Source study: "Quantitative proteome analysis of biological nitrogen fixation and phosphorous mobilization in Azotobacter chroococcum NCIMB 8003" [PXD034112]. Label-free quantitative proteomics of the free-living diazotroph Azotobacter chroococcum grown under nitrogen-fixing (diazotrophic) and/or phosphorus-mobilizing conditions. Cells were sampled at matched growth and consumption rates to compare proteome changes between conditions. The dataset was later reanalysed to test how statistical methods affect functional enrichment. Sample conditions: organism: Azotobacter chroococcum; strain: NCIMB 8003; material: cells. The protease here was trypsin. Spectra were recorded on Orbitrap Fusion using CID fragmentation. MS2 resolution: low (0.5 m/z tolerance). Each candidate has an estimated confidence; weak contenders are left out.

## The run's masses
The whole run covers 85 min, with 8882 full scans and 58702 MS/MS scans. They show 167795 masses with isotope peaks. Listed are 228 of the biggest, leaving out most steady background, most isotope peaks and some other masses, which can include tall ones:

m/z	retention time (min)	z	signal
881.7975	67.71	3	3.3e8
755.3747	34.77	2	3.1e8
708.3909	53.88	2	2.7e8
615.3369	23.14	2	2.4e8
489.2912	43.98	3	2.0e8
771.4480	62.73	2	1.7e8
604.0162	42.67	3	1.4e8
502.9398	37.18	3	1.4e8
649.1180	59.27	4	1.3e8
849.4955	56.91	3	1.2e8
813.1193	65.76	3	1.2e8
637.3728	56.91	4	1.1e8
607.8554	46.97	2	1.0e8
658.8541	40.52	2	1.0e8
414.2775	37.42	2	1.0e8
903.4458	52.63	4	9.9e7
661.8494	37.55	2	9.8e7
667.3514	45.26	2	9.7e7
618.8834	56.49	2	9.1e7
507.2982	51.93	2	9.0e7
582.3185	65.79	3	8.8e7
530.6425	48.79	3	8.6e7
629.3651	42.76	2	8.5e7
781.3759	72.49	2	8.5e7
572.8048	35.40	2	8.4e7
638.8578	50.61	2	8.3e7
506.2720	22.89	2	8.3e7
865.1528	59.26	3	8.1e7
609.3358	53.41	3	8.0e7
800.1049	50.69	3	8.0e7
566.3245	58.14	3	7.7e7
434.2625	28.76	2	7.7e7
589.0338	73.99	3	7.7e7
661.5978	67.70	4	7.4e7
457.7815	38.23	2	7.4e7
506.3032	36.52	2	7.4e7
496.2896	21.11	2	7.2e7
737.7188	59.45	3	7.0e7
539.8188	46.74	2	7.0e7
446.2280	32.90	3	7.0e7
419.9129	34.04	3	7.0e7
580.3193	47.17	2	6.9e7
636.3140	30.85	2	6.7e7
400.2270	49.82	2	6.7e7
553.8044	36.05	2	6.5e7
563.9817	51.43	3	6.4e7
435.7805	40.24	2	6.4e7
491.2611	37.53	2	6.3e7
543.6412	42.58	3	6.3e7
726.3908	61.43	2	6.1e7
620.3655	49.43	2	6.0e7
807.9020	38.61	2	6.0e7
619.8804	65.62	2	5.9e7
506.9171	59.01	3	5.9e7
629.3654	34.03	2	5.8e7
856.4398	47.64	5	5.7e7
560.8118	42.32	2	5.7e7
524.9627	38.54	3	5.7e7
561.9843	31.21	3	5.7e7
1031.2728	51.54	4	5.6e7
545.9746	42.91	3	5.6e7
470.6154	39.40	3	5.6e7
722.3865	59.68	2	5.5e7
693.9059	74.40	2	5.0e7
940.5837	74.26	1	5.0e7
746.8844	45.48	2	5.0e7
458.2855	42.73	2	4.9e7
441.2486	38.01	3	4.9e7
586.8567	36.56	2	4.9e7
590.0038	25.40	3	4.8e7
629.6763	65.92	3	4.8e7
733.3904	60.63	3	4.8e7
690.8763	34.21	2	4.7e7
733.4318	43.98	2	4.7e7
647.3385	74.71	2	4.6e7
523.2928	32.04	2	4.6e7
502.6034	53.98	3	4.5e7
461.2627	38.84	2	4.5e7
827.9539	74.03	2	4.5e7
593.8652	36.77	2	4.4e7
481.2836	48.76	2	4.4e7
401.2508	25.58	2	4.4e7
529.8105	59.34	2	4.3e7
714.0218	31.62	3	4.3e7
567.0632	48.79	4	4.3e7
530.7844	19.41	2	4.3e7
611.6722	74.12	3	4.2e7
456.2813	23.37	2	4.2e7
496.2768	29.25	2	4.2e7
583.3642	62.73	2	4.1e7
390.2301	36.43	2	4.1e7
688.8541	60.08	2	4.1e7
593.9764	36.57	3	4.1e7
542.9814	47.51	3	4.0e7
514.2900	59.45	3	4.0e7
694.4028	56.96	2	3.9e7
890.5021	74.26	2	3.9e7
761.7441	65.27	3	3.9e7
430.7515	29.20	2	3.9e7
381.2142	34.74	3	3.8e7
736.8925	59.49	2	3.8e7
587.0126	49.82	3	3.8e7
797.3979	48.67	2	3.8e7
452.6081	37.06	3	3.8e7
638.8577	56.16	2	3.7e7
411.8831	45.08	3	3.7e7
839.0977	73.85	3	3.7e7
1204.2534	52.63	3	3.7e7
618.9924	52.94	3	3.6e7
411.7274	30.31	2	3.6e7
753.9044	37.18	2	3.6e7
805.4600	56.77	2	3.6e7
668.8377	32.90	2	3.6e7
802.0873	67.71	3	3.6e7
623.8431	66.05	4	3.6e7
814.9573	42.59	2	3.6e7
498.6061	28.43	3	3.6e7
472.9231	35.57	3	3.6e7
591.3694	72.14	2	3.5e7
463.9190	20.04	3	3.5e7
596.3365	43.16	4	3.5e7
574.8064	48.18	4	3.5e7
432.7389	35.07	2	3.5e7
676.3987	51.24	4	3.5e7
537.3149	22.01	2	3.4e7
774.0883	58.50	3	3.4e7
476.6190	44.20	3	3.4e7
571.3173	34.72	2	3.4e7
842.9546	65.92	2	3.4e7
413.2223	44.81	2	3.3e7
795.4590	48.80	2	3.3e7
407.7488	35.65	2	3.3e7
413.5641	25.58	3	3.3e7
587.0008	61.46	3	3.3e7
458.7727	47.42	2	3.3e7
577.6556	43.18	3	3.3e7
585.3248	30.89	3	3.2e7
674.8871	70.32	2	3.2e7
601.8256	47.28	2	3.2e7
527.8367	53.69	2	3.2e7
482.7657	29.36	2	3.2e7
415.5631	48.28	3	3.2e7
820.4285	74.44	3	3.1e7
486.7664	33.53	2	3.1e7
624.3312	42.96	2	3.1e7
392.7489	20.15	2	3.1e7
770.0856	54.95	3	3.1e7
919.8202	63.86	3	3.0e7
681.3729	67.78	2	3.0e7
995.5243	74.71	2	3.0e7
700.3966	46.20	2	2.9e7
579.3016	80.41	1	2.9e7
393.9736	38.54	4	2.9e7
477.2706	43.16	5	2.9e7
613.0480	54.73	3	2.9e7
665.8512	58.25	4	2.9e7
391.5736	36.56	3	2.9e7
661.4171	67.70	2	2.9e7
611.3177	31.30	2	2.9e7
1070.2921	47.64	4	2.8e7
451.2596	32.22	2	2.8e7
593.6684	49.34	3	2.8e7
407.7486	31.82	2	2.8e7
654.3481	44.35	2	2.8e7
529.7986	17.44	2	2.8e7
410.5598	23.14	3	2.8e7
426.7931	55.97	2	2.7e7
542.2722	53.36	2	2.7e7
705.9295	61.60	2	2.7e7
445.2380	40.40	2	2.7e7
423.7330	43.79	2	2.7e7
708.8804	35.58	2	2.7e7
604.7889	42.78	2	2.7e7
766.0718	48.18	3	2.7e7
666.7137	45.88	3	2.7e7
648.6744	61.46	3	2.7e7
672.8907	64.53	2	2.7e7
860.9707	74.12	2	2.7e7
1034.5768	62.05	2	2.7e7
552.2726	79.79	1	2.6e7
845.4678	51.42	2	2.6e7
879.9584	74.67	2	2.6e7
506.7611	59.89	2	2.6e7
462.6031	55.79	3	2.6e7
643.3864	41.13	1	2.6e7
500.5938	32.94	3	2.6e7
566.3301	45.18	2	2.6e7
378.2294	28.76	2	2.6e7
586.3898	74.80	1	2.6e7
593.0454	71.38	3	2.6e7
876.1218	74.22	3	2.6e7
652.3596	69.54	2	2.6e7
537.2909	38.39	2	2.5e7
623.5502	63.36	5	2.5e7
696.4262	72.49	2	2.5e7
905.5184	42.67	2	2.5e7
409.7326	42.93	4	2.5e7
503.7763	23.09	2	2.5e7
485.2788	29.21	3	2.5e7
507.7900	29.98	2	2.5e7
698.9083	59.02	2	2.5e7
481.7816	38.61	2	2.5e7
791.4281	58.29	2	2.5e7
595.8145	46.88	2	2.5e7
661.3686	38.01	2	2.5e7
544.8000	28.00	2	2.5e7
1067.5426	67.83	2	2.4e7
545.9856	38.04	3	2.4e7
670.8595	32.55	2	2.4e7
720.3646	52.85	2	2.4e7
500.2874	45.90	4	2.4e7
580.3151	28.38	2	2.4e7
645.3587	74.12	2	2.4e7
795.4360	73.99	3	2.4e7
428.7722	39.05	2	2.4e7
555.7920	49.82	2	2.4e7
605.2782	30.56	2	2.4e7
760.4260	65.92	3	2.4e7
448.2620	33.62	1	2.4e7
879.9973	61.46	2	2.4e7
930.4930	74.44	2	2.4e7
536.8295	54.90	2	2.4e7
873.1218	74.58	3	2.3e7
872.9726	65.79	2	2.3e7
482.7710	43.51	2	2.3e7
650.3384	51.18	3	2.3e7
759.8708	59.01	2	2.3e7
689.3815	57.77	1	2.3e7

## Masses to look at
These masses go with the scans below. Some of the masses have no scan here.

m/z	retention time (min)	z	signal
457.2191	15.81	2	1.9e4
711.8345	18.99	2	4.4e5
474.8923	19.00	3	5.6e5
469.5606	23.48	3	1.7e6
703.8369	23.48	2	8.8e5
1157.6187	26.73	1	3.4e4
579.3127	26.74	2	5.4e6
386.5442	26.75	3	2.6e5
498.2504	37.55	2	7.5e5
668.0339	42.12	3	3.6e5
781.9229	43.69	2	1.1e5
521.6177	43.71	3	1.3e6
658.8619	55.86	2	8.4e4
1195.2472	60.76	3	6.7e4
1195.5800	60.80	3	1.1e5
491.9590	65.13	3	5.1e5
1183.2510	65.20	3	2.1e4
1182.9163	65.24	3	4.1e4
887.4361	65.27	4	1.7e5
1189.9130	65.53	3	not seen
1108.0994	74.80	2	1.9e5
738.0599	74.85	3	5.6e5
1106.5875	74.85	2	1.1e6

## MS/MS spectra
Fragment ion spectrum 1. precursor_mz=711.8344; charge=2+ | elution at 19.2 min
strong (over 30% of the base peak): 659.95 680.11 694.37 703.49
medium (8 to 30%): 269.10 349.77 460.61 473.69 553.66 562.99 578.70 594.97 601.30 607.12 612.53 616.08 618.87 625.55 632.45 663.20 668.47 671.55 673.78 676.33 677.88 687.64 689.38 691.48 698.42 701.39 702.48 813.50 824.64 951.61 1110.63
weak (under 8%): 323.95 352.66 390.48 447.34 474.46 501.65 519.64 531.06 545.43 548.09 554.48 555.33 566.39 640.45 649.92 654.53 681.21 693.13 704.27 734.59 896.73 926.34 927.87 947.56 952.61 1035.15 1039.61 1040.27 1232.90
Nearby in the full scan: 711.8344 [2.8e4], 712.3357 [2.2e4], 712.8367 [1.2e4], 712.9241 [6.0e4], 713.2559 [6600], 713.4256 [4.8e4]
Sequences that fit:
1. AYDM[Oxidation]IDNHGSRK 99%
Interpreted peaks: {"y_6^2": 349.77, "y_3": 390.48, "y_4": 447.34, "y_5-18": 566.39, "y_10^2": 594.97, "y_11^2": 676.33, "y_6": 698.42, "y_7": 813.50, "y_8": 926.34}

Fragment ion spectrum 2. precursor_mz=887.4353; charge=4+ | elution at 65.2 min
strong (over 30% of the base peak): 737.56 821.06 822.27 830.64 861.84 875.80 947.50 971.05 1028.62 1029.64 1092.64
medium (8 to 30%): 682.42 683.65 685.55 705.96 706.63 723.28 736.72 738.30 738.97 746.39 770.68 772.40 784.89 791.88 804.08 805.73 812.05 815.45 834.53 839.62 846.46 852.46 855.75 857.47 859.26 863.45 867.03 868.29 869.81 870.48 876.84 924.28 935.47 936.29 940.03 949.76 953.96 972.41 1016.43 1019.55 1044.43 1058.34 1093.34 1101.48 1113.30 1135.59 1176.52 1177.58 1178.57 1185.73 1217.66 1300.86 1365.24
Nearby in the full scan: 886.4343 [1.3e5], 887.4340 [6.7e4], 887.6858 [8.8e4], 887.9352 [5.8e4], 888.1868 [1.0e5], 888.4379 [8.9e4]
Sequences that fit:
1. SSGHPVVGLITEWQDATGATETRTESSDLGGTMR 90%
Interpreted peaks: {"b_13^2": 682.42, "b_14^2": 746.39, "b_15^2": 804.08, "y_15^2": 821.06, "b_9": 834.53, "b_16^2": 839.62, "y_18^2": 935.47, "b_10": 947.50, "b_19^2": 953.96, "y_19^2": 971.05, "y_20^2": 1028.62, "y_21^2": 1092.64, "b_12": 1177.58, "b_12 iso1": 1178.57, "y_22^2": 1185.73, "y_24^2": 1300.86}

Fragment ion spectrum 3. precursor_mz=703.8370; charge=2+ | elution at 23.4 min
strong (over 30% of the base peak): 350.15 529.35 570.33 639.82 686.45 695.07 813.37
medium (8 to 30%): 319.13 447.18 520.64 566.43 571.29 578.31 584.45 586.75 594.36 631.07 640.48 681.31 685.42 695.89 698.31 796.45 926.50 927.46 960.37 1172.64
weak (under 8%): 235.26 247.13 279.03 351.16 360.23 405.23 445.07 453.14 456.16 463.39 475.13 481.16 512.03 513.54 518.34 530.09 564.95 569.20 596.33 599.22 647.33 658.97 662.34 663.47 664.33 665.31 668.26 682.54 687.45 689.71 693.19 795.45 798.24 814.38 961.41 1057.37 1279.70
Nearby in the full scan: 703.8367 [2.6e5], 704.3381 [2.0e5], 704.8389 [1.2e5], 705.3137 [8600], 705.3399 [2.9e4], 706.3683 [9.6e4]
Relative to scan 1, the neutral mass is about 15.99 Da lighter. Shared peaks include that scan's y_4, y_6, y_7 and y_8. Moved by the same mass, divided by the ion's charge: scan 1's y_10^2 to 586.75.
Sequences that fit:
1. AYDMIDNHGSRK 99%
Interpreted peaks: {"b_2": 235.26, "b_3": 350.15, "b_3 iso1": 351.16, "y_4": 447.18, "a_4": 453.14, "b_4": 481.16, "y_9^2": 529.35, "y_5-18 or a_5": 566.43, "y_5": 584.45, "y_10^2": 586.75, "b_5": 594.36, "b_11^2": 631.07, "y_6-17 or a_6": 681.31, "p-18^2": 695.07, "y_6": 698.31, "y_7-17": 796.45, "y_7": 813.37, "y_7 iso1": 814.38, "y_8": 926.50, "b_8": 960.37, "b_8 iso1": 961.41, "y_10": 1172.64}

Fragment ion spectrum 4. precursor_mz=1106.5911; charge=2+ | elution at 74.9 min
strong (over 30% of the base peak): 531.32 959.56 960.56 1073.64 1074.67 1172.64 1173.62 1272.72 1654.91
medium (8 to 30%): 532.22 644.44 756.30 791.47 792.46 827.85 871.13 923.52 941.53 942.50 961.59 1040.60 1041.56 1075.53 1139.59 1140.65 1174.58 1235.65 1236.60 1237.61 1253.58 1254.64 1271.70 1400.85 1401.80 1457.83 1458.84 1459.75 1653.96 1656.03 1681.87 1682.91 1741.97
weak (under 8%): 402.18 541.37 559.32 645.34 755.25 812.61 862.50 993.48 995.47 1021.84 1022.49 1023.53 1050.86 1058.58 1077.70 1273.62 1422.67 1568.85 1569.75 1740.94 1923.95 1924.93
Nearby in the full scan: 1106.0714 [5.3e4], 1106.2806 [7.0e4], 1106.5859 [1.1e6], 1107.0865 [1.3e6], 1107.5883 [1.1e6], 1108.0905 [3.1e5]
Sequences that fit:
1. LGWDSPVGEVVNPAFIELGGR 99%
Interpreted peaks: {"y_4": 402.18, "y_5": 531.32, "y_5 iso1": 532.22, "b_5-18": 541.37, "b_5": 559.32, "y_6": 644.44, "y_6 iso1": 645.34, "y_7": 791.47, "y_7 iso1": 792.46, "b_8": 812.61, "y_8": 862.50, "y_17^2": 871.13, "b_9-18": 923.52, "b_9 or y_9-18": 941.53, "y_9": 959.56, "y_9 iso1": 960.56, "y_19^2": 1021.84, "b_10-18": 1022.49, "b_10-17": 1023.53, "b_10": 1040.60, "b_10 iso1": 1041.56, "y_10": 1073.64, "y_10 iso1": 1074.67, "b_11": 1139.59, "b_11 iso1": 1140.65, "y_11": 1172.64, "y_11 iso1": 1173.62, "b_12-18": 1235.65, "b_12-17": 1236.60, "b_12-17 iso1": 1237.61, "b_12": 1253.58, "b_12 iso1": 1254.64, "y_12": 1271.70, "y_13": 1400.85, "y_13 iso1": 1401.80, "y_14": 1457.83, "y_14 iso1": 1458.84, "b_15": 1568.85, "b_15 iso1": 1569.75, "y_16": 1653.96, "b_16": 1681.87, "y_17": 1740.94, "b_18": 1923.95, "b_18 iso1": 1924.93}

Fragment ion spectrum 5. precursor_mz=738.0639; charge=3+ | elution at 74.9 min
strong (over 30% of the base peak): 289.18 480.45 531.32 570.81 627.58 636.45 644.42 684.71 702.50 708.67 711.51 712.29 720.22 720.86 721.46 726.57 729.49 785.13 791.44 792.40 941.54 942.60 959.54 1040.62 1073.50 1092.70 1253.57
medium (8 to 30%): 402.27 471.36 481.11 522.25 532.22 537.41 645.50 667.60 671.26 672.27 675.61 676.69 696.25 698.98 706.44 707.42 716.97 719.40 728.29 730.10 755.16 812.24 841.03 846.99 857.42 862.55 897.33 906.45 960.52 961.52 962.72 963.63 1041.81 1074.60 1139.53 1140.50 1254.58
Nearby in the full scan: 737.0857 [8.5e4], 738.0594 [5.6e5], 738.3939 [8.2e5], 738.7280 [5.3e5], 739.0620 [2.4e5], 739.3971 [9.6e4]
The same neutral mass as scan 4, at another charge and at about the same time. Shared peaks include that scan's b_12, y_4, y_5, y_6, y_7, y_8, y_9 and y_10.
Sequences that fit:
1. LGWDSPVGEVVNPAFIELGGR 99%
Interpreted peaks: {"y_3": 289.18, "y_4": 402.27, "y_9^2": 480.45, "y_5": 531.32, "y_5 iso1": 532.22, "y_10^2": 537.41, "b_12^2": 627.58, "y_12^2": 636.45, "y_6": 644.42, "y_6 iso1": 645.50, "b_14-18^2": 702.50, "b_14^2": 711.51, "y_14^2": 729.49, "b_15^2": 785.13, "y_7": 791.44, "y_7 iso1": 792.40, "y_8": 862.55, "b_17^2": 906.45, "b_9": 941.54, "y_9": 959.54, "y_9 iso1": 960.52, "b_18^2": 962.72, "b_10": 1040.62, "b_10 iso1": 1041.81, "y_10": 1073.50, "y_10 iso1": 1074.60, "b_11": 1139.53, "b_12": 1253.57, "b_12 iso1": 1254.58}

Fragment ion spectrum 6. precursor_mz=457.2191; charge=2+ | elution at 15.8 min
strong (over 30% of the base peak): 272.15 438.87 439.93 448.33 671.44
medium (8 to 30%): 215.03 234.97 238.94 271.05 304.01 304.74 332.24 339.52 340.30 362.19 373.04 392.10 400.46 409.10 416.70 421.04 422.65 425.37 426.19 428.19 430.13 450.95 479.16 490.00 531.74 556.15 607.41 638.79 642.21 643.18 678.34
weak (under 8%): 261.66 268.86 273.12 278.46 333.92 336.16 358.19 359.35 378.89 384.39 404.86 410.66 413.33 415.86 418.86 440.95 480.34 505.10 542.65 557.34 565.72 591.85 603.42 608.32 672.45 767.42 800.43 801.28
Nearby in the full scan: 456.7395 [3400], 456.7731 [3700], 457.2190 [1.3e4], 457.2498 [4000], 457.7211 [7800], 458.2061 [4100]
Sequences that fit:
1. IEDM[Oxidation]HPR 65%
Interpreted peaks: {"a_2": 215.03, "y_2": 272.15, "y_5^2": 336.16, "b_3": 358.19, "y_3": 409.10, "p-18^2": 448.33, "b_4": 505.10, "y_4": 556.15, "b_5": 642.21, "y_5": 671.44, "y_5 iso1": 672.45, "y_6": 800.43, "y_6 iso1": 801.28}

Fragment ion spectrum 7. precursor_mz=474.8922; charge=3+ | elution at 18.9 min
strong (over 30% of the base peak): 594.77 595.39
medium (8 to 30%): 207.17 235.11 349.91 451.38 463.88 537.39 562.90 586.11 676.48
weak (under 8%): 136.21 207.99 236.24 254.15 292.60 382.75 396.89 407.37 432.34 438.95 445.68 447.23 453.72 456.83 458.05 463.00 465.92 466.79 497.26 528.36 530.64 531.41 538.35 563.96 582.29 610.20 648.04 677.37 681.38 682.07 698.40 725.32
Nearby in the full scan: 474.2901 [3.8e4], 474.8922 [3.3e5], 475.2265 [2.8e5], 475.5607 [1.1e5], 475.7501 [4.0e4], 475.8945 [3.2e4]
The same neutral mass as scan 1, in a different charge state and at about the same time. Recurring here: scan 1's y_6^2, y_10^2 and y_11^2.
Sequences that fit:
1. AYDM[Oxidation]IDNHGSRK 99%
Interpreted peaks: {"Imm-Y": 136.21, "a_2": 207.17, "b_2": 235.11, "y_6^2": 349.91, "y_10^3": 396.89, "y_7^2": 407.37, "y_11^3": 451.38, "y_8^2": 463.88, "y_9^2": 537.39, "y_10-18^2 or y_10-17^2": 586.11, "y_10^2": 594.77, "y_11^2": 676.48, "y_6-17": 681.38, "b_6": 725.32}

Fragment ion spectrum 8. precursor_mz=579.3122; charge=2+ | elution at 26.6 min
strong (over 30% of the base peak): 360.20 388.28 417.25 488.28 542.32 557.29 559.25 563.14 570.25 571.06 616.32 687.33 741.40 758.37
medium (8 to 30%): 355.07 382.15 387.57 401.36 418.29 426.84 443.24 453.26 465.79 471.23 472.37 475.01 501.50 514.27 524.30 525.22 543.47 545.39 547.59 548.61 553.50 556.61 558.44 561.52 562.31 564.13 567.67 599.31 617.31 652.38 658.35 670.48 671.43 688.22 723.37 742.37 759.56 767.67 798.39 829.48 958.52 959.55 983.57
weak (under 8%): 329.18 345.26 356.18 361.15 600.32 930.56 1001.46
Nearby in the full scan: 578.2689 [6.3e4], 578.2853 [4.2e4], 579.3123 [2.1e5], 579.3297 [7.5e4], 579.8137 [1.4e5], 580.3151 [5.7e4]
Sequences that fit:
1. GVATAAAGAAGGGAR 99%
Interpreted peaks: {"b_4": 329.18, "y_4": 360.20, "y_4 iso1": 361.15, "b_5-18": 382.15, "y_5": 417.25, "y_5 iso1": 418.29, "a_6": 443.24, "b_6-18": 453.26, "y_12^2": 465.79, "b_6": 471.23, "b_6 iso1": 472.37, "y_6": 488.28, "y_13^2": 501.50, "b_7-18": 524.30, "b_7": 542.32, "b_7 iso1": 543.47, "y_7": 559.25, "p-18^2": 570.25, "b_8": 599.31, "b_8 iso1": 600.32, "y_8": 616.32, "y_8 iso1": 617.31, "b_9-18": 652.38, "y_9": 687.33, "y_9 iso1": 688.22, "b_10-18": 723.37, "b_10": 741.40, "b_10 iso1": 742.37, "y_10": 758.37, "y_10 iso1": 759.56, "b_11": 798.39, "y_11": 829.48, "y_12": 930.56, "b_14": 983.57, "y_13": 1001.46}

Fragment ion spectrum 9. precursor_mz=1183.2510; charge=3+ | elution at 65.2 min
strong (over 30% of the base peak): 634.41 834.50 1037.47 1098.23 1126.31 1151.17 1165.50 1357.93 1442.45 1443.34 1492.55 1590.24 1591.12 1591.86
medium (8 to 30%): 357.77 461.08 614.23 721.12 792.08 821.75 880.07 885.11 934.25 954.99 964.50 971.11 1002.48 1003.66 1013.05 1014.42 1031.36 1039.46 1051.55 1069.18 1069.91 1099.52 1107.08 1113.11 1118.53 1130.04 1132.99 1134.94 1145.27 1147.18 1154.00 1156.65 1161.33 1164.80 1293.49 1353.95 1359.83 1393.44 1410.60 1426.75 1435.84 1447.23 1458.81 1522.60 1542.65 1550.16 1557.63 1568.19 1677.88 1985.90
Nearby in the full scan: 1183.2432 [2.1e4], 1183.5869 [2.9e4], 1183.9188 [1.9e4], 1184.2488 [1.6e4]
Sequences that fit:
1. SSGHPVVGLITEWQDATGATETRTESSDLGGTMR selected as M+1 70%
2. SSGHPVVGLITEWQ[Deamidated]DATGATETRTESSDLGGTMR 10%
Deamidation and a 13C precursor both add about 1 Da.
Interpreted peaks under the best match: {"y_6": 634.41, "b_9": 834.50, "y_17^2": 885.11, "y_19^2": 971.11, "b_21^2": 1069.18, "y_33^3": 1154.00, "y_13": 1410.60, "y_27^2": 1442.45, "y_14-17": 1522.60, "b_30^2": 1542.65, "y_30^2": 1590.24}

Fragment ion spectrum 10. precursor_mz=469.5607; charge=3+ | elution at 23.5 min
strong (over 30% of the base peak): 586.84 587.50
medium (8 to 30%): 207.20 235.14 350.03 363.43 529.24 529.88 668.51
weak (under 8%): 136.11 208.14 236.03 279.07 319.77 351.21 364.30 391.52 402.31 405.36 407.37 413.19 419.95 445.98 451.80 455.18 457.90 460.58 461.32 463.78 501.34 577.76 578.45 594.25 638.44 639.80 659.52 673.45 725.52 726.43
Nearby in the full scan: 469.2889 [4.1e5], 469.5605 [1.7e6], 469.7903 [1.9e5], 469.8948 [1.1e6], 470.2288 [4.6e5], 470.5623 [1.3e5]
The same neutral mass as scan 3, at another charge and at about the same time. Shared peaks include scan 3's b_2, y_9^2 and y_10^2.
Sequences that fit:
1. AYDMIDNHGSRK 90%
Interpreted peaks: {"Imm-Y": 136.11, "a_2": 207.20, "b_2": 235.14, "b_3 or y_6^2": 350.03, "y_7^2": 407.37, "y_11^3": 445.98, "y_9^2": 529.24, "y_10^2": 586.84, "y_11^2": 668.51}

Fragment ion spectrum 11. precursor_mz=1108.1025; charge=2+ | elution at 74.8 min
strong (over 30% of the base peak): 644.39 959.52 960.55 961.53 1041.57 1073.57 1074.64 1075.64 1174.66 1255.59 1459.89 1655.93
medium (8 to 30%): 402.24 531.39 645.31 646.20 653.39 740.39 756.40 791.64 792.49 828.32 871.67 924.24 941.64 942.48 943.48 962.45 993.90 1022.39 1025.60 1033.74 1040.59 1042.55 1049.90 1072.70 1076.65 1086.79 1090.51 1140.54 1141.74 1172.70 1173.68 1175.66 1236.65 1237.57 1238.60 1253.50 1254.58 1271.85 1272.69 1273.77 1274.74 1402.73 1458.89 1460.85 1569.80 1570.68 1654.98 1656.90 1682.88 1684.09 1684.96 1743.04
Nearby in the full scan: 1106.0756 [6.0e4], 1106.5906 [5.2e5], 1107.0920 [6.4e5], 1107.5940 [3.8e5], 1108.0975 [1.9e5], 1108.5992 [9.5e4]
Sequences that fit:
1. LGWDSPVGEVVN[Deamidated]PAFIELGGR selected as M+2 90%
Interpreted peaks: {"y_4": 402.24, "y_5": 531.39, "y_6": 644.39, "y_6 iso1": 645.31, "y_7": 791.64, "y_17^2": 871.67, "b_9 or y_9-18": 941.64, "y_9-17": 942.48, "y_9": 959.52, "b_10": 1040.59, "y_20-18^2": 1041.57, "y_10": 1074.64, "y_10 iso1": 1075.64, "y_11": 1173.68, "b_12-18": 1236.65, "b_12-17": 1237.57, "b_12-17 iso1": 1238.60, "b_12": 1254.58, "y_12": 1272.69, "y_12 iso1": 1273.77, "y_14": 1458.89, "b_15": 1569.80, "y_16": 1654.98, "b_16": 1682.88}

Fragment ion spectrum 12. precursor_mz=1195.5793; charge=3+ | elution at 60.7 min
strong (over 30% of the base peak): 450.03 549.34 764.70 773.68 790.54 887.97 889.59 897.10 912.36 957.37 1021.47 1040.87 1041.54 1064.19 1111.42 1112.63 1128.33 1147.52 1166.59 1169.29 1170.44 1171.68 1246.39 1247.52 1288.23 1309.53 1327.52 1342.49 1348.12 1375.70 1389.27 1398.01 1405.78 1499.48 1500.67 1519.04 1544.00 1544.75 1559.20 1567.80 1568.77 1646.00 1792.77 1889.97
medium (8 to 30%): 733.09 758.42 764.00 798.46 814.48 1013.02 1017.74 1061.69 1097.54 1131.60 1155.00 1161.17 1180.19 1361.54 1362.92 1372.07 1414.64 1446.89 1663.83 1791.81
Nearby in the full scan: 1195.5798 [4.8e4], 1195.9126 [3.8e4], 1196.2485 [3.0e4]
Sequences that fit:
1. LRDDSPEVQSAQSSYEM[Oxidation]TPAEVEEVQLVSSTR selected as M+1 90%
Interpreted peaks: {"y_4": 450.03, "y_5": 549.34, "y_7": 790.54, "y_8": 889.59, "b_16^2": 897.10, "b_8": 912.36, "y_10": 1147.52, "b_21^2": 1169.29, "y_11": 1246.39, "b_24^2": 1348.12, "y_12": 1375.70, "b_25^2": 1398.01, "y_13": 1446.89, "y_27^2": 1499.48, "y_14": 1544.00, "b_28^2": 1567.80, "b_15": 1663.83, "y_16": 1791.81, "b_16": 1792.77}

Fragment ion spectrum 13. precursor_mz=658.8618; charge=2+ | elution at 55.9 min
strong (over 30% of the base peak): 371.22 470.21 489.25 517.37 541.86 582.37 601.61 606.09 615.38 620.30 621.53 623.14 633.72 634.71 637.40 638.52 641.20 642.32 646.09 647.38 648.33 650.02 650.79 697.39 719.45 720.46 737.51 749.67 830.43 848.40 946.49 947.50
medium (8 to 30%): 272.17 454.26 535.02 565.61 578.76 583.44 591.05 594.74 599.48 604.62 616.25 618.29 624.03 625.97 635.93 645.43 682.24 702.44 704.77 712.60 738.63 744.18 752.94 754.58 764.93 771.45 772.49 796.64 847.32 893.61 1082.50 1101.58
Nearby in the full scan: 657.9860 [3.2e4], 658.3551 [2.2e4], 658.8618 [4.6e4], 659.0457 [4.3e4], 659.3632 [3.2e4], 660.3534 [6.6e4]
Sequences that fit:
1. TGLVVQVMDQAR 99%
Interpreted peaks: {"b_3": 272.17, "b_4": 371.22, "b_5": 470.21, "y_4": 489.25, "y_11-18^2": 599.48, "y_5": 620.30, "p-18^2": 650.02, "b_7": 697.39, "y_6": 719.45, "y_7": 847.32, "y_8": 946.49}

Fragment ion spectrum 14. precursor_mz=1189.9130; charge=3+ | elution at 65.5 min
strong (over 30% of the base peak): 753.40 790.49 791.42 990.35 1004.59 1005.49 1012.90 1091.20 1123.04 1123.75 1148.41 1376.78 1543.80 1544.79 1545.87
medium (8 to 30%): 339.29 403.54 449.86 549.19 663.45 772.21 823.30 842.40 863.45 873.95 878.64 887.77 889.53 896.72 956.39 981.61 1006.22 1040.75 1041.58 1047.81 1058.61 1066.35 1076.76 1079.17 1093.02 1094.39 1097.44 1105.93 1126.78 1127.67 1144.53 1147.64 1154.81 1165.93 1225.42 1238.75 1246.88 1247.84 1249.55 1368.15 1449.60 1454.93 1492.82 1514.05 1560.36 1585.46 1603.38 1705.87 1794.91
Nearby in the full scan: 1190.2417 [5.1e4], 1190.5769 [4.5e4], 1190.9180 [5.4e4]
Sequences that fit:
1. LRDDSPEVQSAQSSYEMTPAEVEEVQLVSSTR 90%
Interpreted peaks: {"y_7": 790.49, "y_8": 889.53, "b_18^2": 1012.90, "b_20^2": 1097.44, "b_10": 1127.67, "y_10": 1147.64, "y_14": 1543.80, "b_29^2": 1603.38}

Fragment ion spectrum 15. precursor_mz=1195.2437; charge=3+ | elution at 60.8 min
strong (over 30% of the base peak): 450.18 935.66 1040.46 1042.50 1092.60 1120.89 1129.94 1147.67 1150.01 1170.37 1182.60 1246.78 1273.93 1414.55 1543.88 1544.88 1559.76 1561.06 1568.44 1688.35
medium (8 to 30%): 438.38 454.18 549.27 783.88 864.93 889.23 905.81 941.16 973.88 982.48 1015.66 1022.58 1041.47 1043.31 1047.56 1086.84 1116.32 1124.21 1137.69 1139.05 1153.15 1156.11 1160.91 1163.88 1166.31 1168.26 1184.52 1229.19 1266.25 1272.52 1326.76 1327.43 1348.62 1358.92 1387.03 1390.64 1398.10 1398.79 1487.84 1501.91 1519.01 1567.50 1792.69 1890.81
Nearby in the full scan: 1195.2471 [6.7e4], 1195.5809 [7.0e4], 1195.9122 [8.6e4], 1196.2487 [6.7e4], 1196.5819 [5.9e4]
Sequences that fit:
1. LRDDSPEVQSAQSSYEM[Oxidation]TPAEVEEVQLVSSTR 90%
Interpreted peaks: {"y_4": 450.18, "y_5": 549.27, "b_9-18": 1022.58, "b_9": 1040.46, "b_9 iso1": 1041.47, "y_18^2": 1042.50, "y_20^2": 1129.94, "y_10": 1147.67, "y_22^2": 1229.19, "y_11": 1246.78, "y_23^2": 1272.52, "b_12": 1326.76, "b_25^2": 1398.10, "y_14": 1543.88, "y_14 iso1": 1544.88, "b_16": 1792.69}

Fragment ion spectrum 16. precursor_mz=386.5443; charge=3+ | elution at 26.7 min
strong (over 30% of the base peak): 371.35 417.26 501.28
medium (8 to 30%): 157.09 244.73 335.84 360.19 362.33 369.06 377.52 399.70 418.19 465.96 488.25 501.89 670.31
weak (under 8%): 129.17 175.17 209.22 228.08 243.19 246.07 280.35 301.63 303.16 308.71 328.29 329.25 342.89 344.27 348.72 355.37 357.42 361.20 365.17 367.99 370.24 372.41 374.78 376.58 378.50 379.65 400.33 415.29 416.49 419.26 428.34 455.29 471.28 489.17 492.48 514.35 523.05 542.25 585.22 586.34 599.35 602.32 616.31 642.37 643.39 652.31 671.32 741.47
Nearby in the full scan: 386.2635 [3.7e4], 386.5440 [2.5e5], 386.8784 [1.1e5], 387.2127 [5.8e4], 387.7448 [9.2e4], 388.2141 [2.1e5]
Same neutral mass as scan 8, at another charge and at about the same time. Shared peaks include that scan's b_8, b_10, y_4, y_5, y_6, y_8, y_12^2 and y_13^2.
Sequences that fit:
1. GVATAAAGAAGGGAR 99%
Interpreted peaks: {"a_2": 129.17, "b_2": 157.09, "y_1": 175.17, "b_3": 228.08, "y_6^2": 244.73, "y_2": 246.07, "y_3": 303.16, "y_8^2": 308.71, "b_4": 329.25, "b_9^2": 335.84, "y_9^2": 344.27, "y_4": 360.19, "y_4 iso1": 361.20, "b_10-18^2": 362.33, "b_10^2": 371.35, "b_11^2": 399.70, "y_11^2": 415.29, "y_5": 417.26, "y_5 iso1": 418.19, "y_12^2": 465.96, "b_6": 471.28, "y_6": 488.25, "y_6 iso1": 489.17, "y_13^2": 501.28, "b_7": 542.25, "b_8": 599.35, "y_8": 616.31, "b_9-18": 652.31, "b_9": 670.31, "b_9 iso1": 671.32, "b_10": 741.47}

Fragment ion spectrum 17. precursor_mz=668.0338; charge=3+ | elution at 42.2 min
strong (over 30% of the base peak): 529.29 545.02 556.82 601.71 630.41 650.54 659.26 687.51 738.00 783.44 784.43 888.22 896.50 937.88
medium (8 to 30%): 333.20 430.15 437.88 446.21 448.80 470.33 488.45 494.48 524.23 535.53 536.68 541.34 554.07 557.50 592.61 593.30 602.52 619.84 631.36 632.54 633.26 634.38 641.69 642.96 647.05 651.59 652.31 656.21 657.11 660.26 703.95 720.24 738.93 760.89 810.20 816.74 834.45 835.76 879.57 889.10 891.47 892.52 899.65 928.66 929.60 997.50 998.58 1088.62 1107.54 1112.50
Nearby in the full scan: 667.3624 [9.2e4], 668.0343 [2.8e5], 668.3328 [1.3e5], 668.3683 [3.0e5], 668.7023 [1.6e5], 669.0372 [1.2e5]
Sequences that fit:
1. KVYNQSLTATLIEAHGEK 99%
Interpreted peaks: {"y_3": 333.20, "y_4": 470.33, "y_5-17": 524.23, "y_5": 541.34, "b_10-18^2": 545.02, "b_10^2": 554.07, "y_16^3": 592.61, "y_6-18": 652.31, "b_6": 720.24, "y_7": 783.44, "y_7 iso1": 784.43, "b_15^2": 835.76, "y_16^2": 888.22, "y_8": 896.50, "b_17^2 or y_17-18^2": 928.66, "y_17^2": 937.88, "y_9": 997.50, "y_9 iso1": 998.58}

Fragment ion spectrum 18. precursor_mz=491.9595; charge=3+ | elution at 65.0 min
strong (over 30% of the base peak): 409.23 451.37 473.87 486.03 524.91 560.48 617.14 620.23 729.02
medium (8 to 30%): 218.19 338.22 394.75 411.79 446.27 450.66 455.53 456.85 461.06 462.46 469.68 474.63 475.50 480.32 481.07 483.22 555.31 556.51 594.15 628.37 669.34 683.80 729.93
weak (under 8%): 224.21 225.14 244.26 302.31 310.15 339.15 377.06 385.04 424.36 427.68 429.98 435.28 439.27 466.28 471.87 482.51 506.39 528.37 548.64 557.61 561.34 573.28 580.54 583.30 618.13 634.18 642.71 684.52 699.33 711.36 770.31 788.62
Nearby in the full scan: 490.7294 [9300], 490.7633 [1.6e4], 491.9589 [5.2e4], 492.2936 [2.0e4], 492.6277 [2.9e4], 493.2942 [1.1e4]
Sequences that fit: no reliable match

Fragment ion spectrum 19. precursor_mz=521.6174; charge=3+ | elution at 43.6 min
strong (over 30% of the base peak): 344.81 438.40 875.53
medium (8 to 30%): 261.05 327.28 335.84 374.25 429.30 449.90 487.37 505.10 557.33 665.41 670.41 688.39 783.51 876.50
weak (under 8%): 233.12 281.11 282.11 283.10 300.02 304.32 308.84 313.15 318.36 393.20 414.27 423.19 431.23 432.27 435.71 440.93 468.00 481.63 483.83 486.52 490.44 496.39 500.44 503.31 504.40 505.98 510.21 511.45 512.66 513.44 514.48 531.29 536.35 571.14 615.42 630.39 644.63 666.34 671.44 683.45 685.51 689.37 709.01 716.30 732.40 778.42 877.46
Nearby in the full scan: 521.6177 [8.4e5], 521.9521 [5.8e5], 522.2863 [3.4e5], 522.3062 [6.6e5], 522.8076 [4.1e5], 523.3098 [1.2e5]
Sequences that fit:
1. SRKNSDPLEIFEK 99%
Interpreted peaks: {"b_6-18^2": 335.84, "b_6^2": 344.81, "b_7^2": 393.20, "y_3": 423.19, "y_7-18^2": 429.30, "y_7^2": 438.40, "b_8^2": 449.90, "y_4": 536.35, "y_5": 665.41, "y_5 iso1": 666.34, "b_6-18": 670.41, "b_6-18 iso1": 671.44, "b_6": 688.39, "b_6 iso1": 689.37, "y_6": 778.42, "y_7": 875.53, "y_7 iso1": 876.50}

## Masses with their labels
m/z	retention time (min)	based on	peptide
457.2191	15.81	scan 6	IEDM[Oxidation]HPR (uncertain)
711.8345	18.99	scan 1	AYDM[Oxidation]IDNHGSRK
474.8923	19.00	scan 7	AYDM[Oxidation]IDNHGSRK
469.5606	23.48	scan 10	AYDMIDNHGSRK
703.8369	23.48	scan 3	AYDMIDNHGSRK
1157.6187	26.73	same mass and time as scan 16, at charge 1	GVATAAAGAAGGGAR
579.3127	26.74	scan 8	GVATAAAGAAGGGAR
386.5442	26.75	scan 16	GVATAAAGAAGGGAR
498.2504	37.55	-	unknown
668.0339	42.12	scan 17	KVYNQSLTATLIEAHGEK
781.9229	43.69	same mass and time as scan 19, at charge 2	SRKNSDPLEIFEK
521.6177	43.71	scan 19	SRKNSDPLEIFEK
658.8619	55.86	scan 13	TGLVVQVMDQAR
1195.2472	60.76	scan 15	LRDDSPEVQSAQSSYEM[Oxidation]TPAEVEEVQLVSSTR
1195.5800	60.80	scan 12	LRDDSPEVQSAQSSYEM[Oxidation]TPAEVEEVQLVSSTR selected as M+1
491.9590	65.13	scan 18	unknown
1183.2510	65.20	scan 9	SSGHPVVGLITEWQDATGATETRTESSDLGGTMR selected as M+1 (uncertain)
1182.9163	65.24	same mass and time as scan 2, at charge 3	SSGHPVVGLITEWQDATGATETRTESSDLGGTMR
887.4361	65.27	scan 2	SSGHPVVGLITEWQDATGATETRTESSDLGGTMR
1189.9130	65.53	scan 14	LRDDSPEVQSAQSSYEMTPAEVEEVQLVSSTR
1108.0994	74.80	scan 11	LGWDSPVGEVVN[Deamidated]PAFIELGGR selected as M+2
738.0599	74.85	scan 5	LGWDSPVGEVVNPAFIELGGR
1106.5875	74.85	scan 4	LGWDSPVGEVVNPAFIELGGR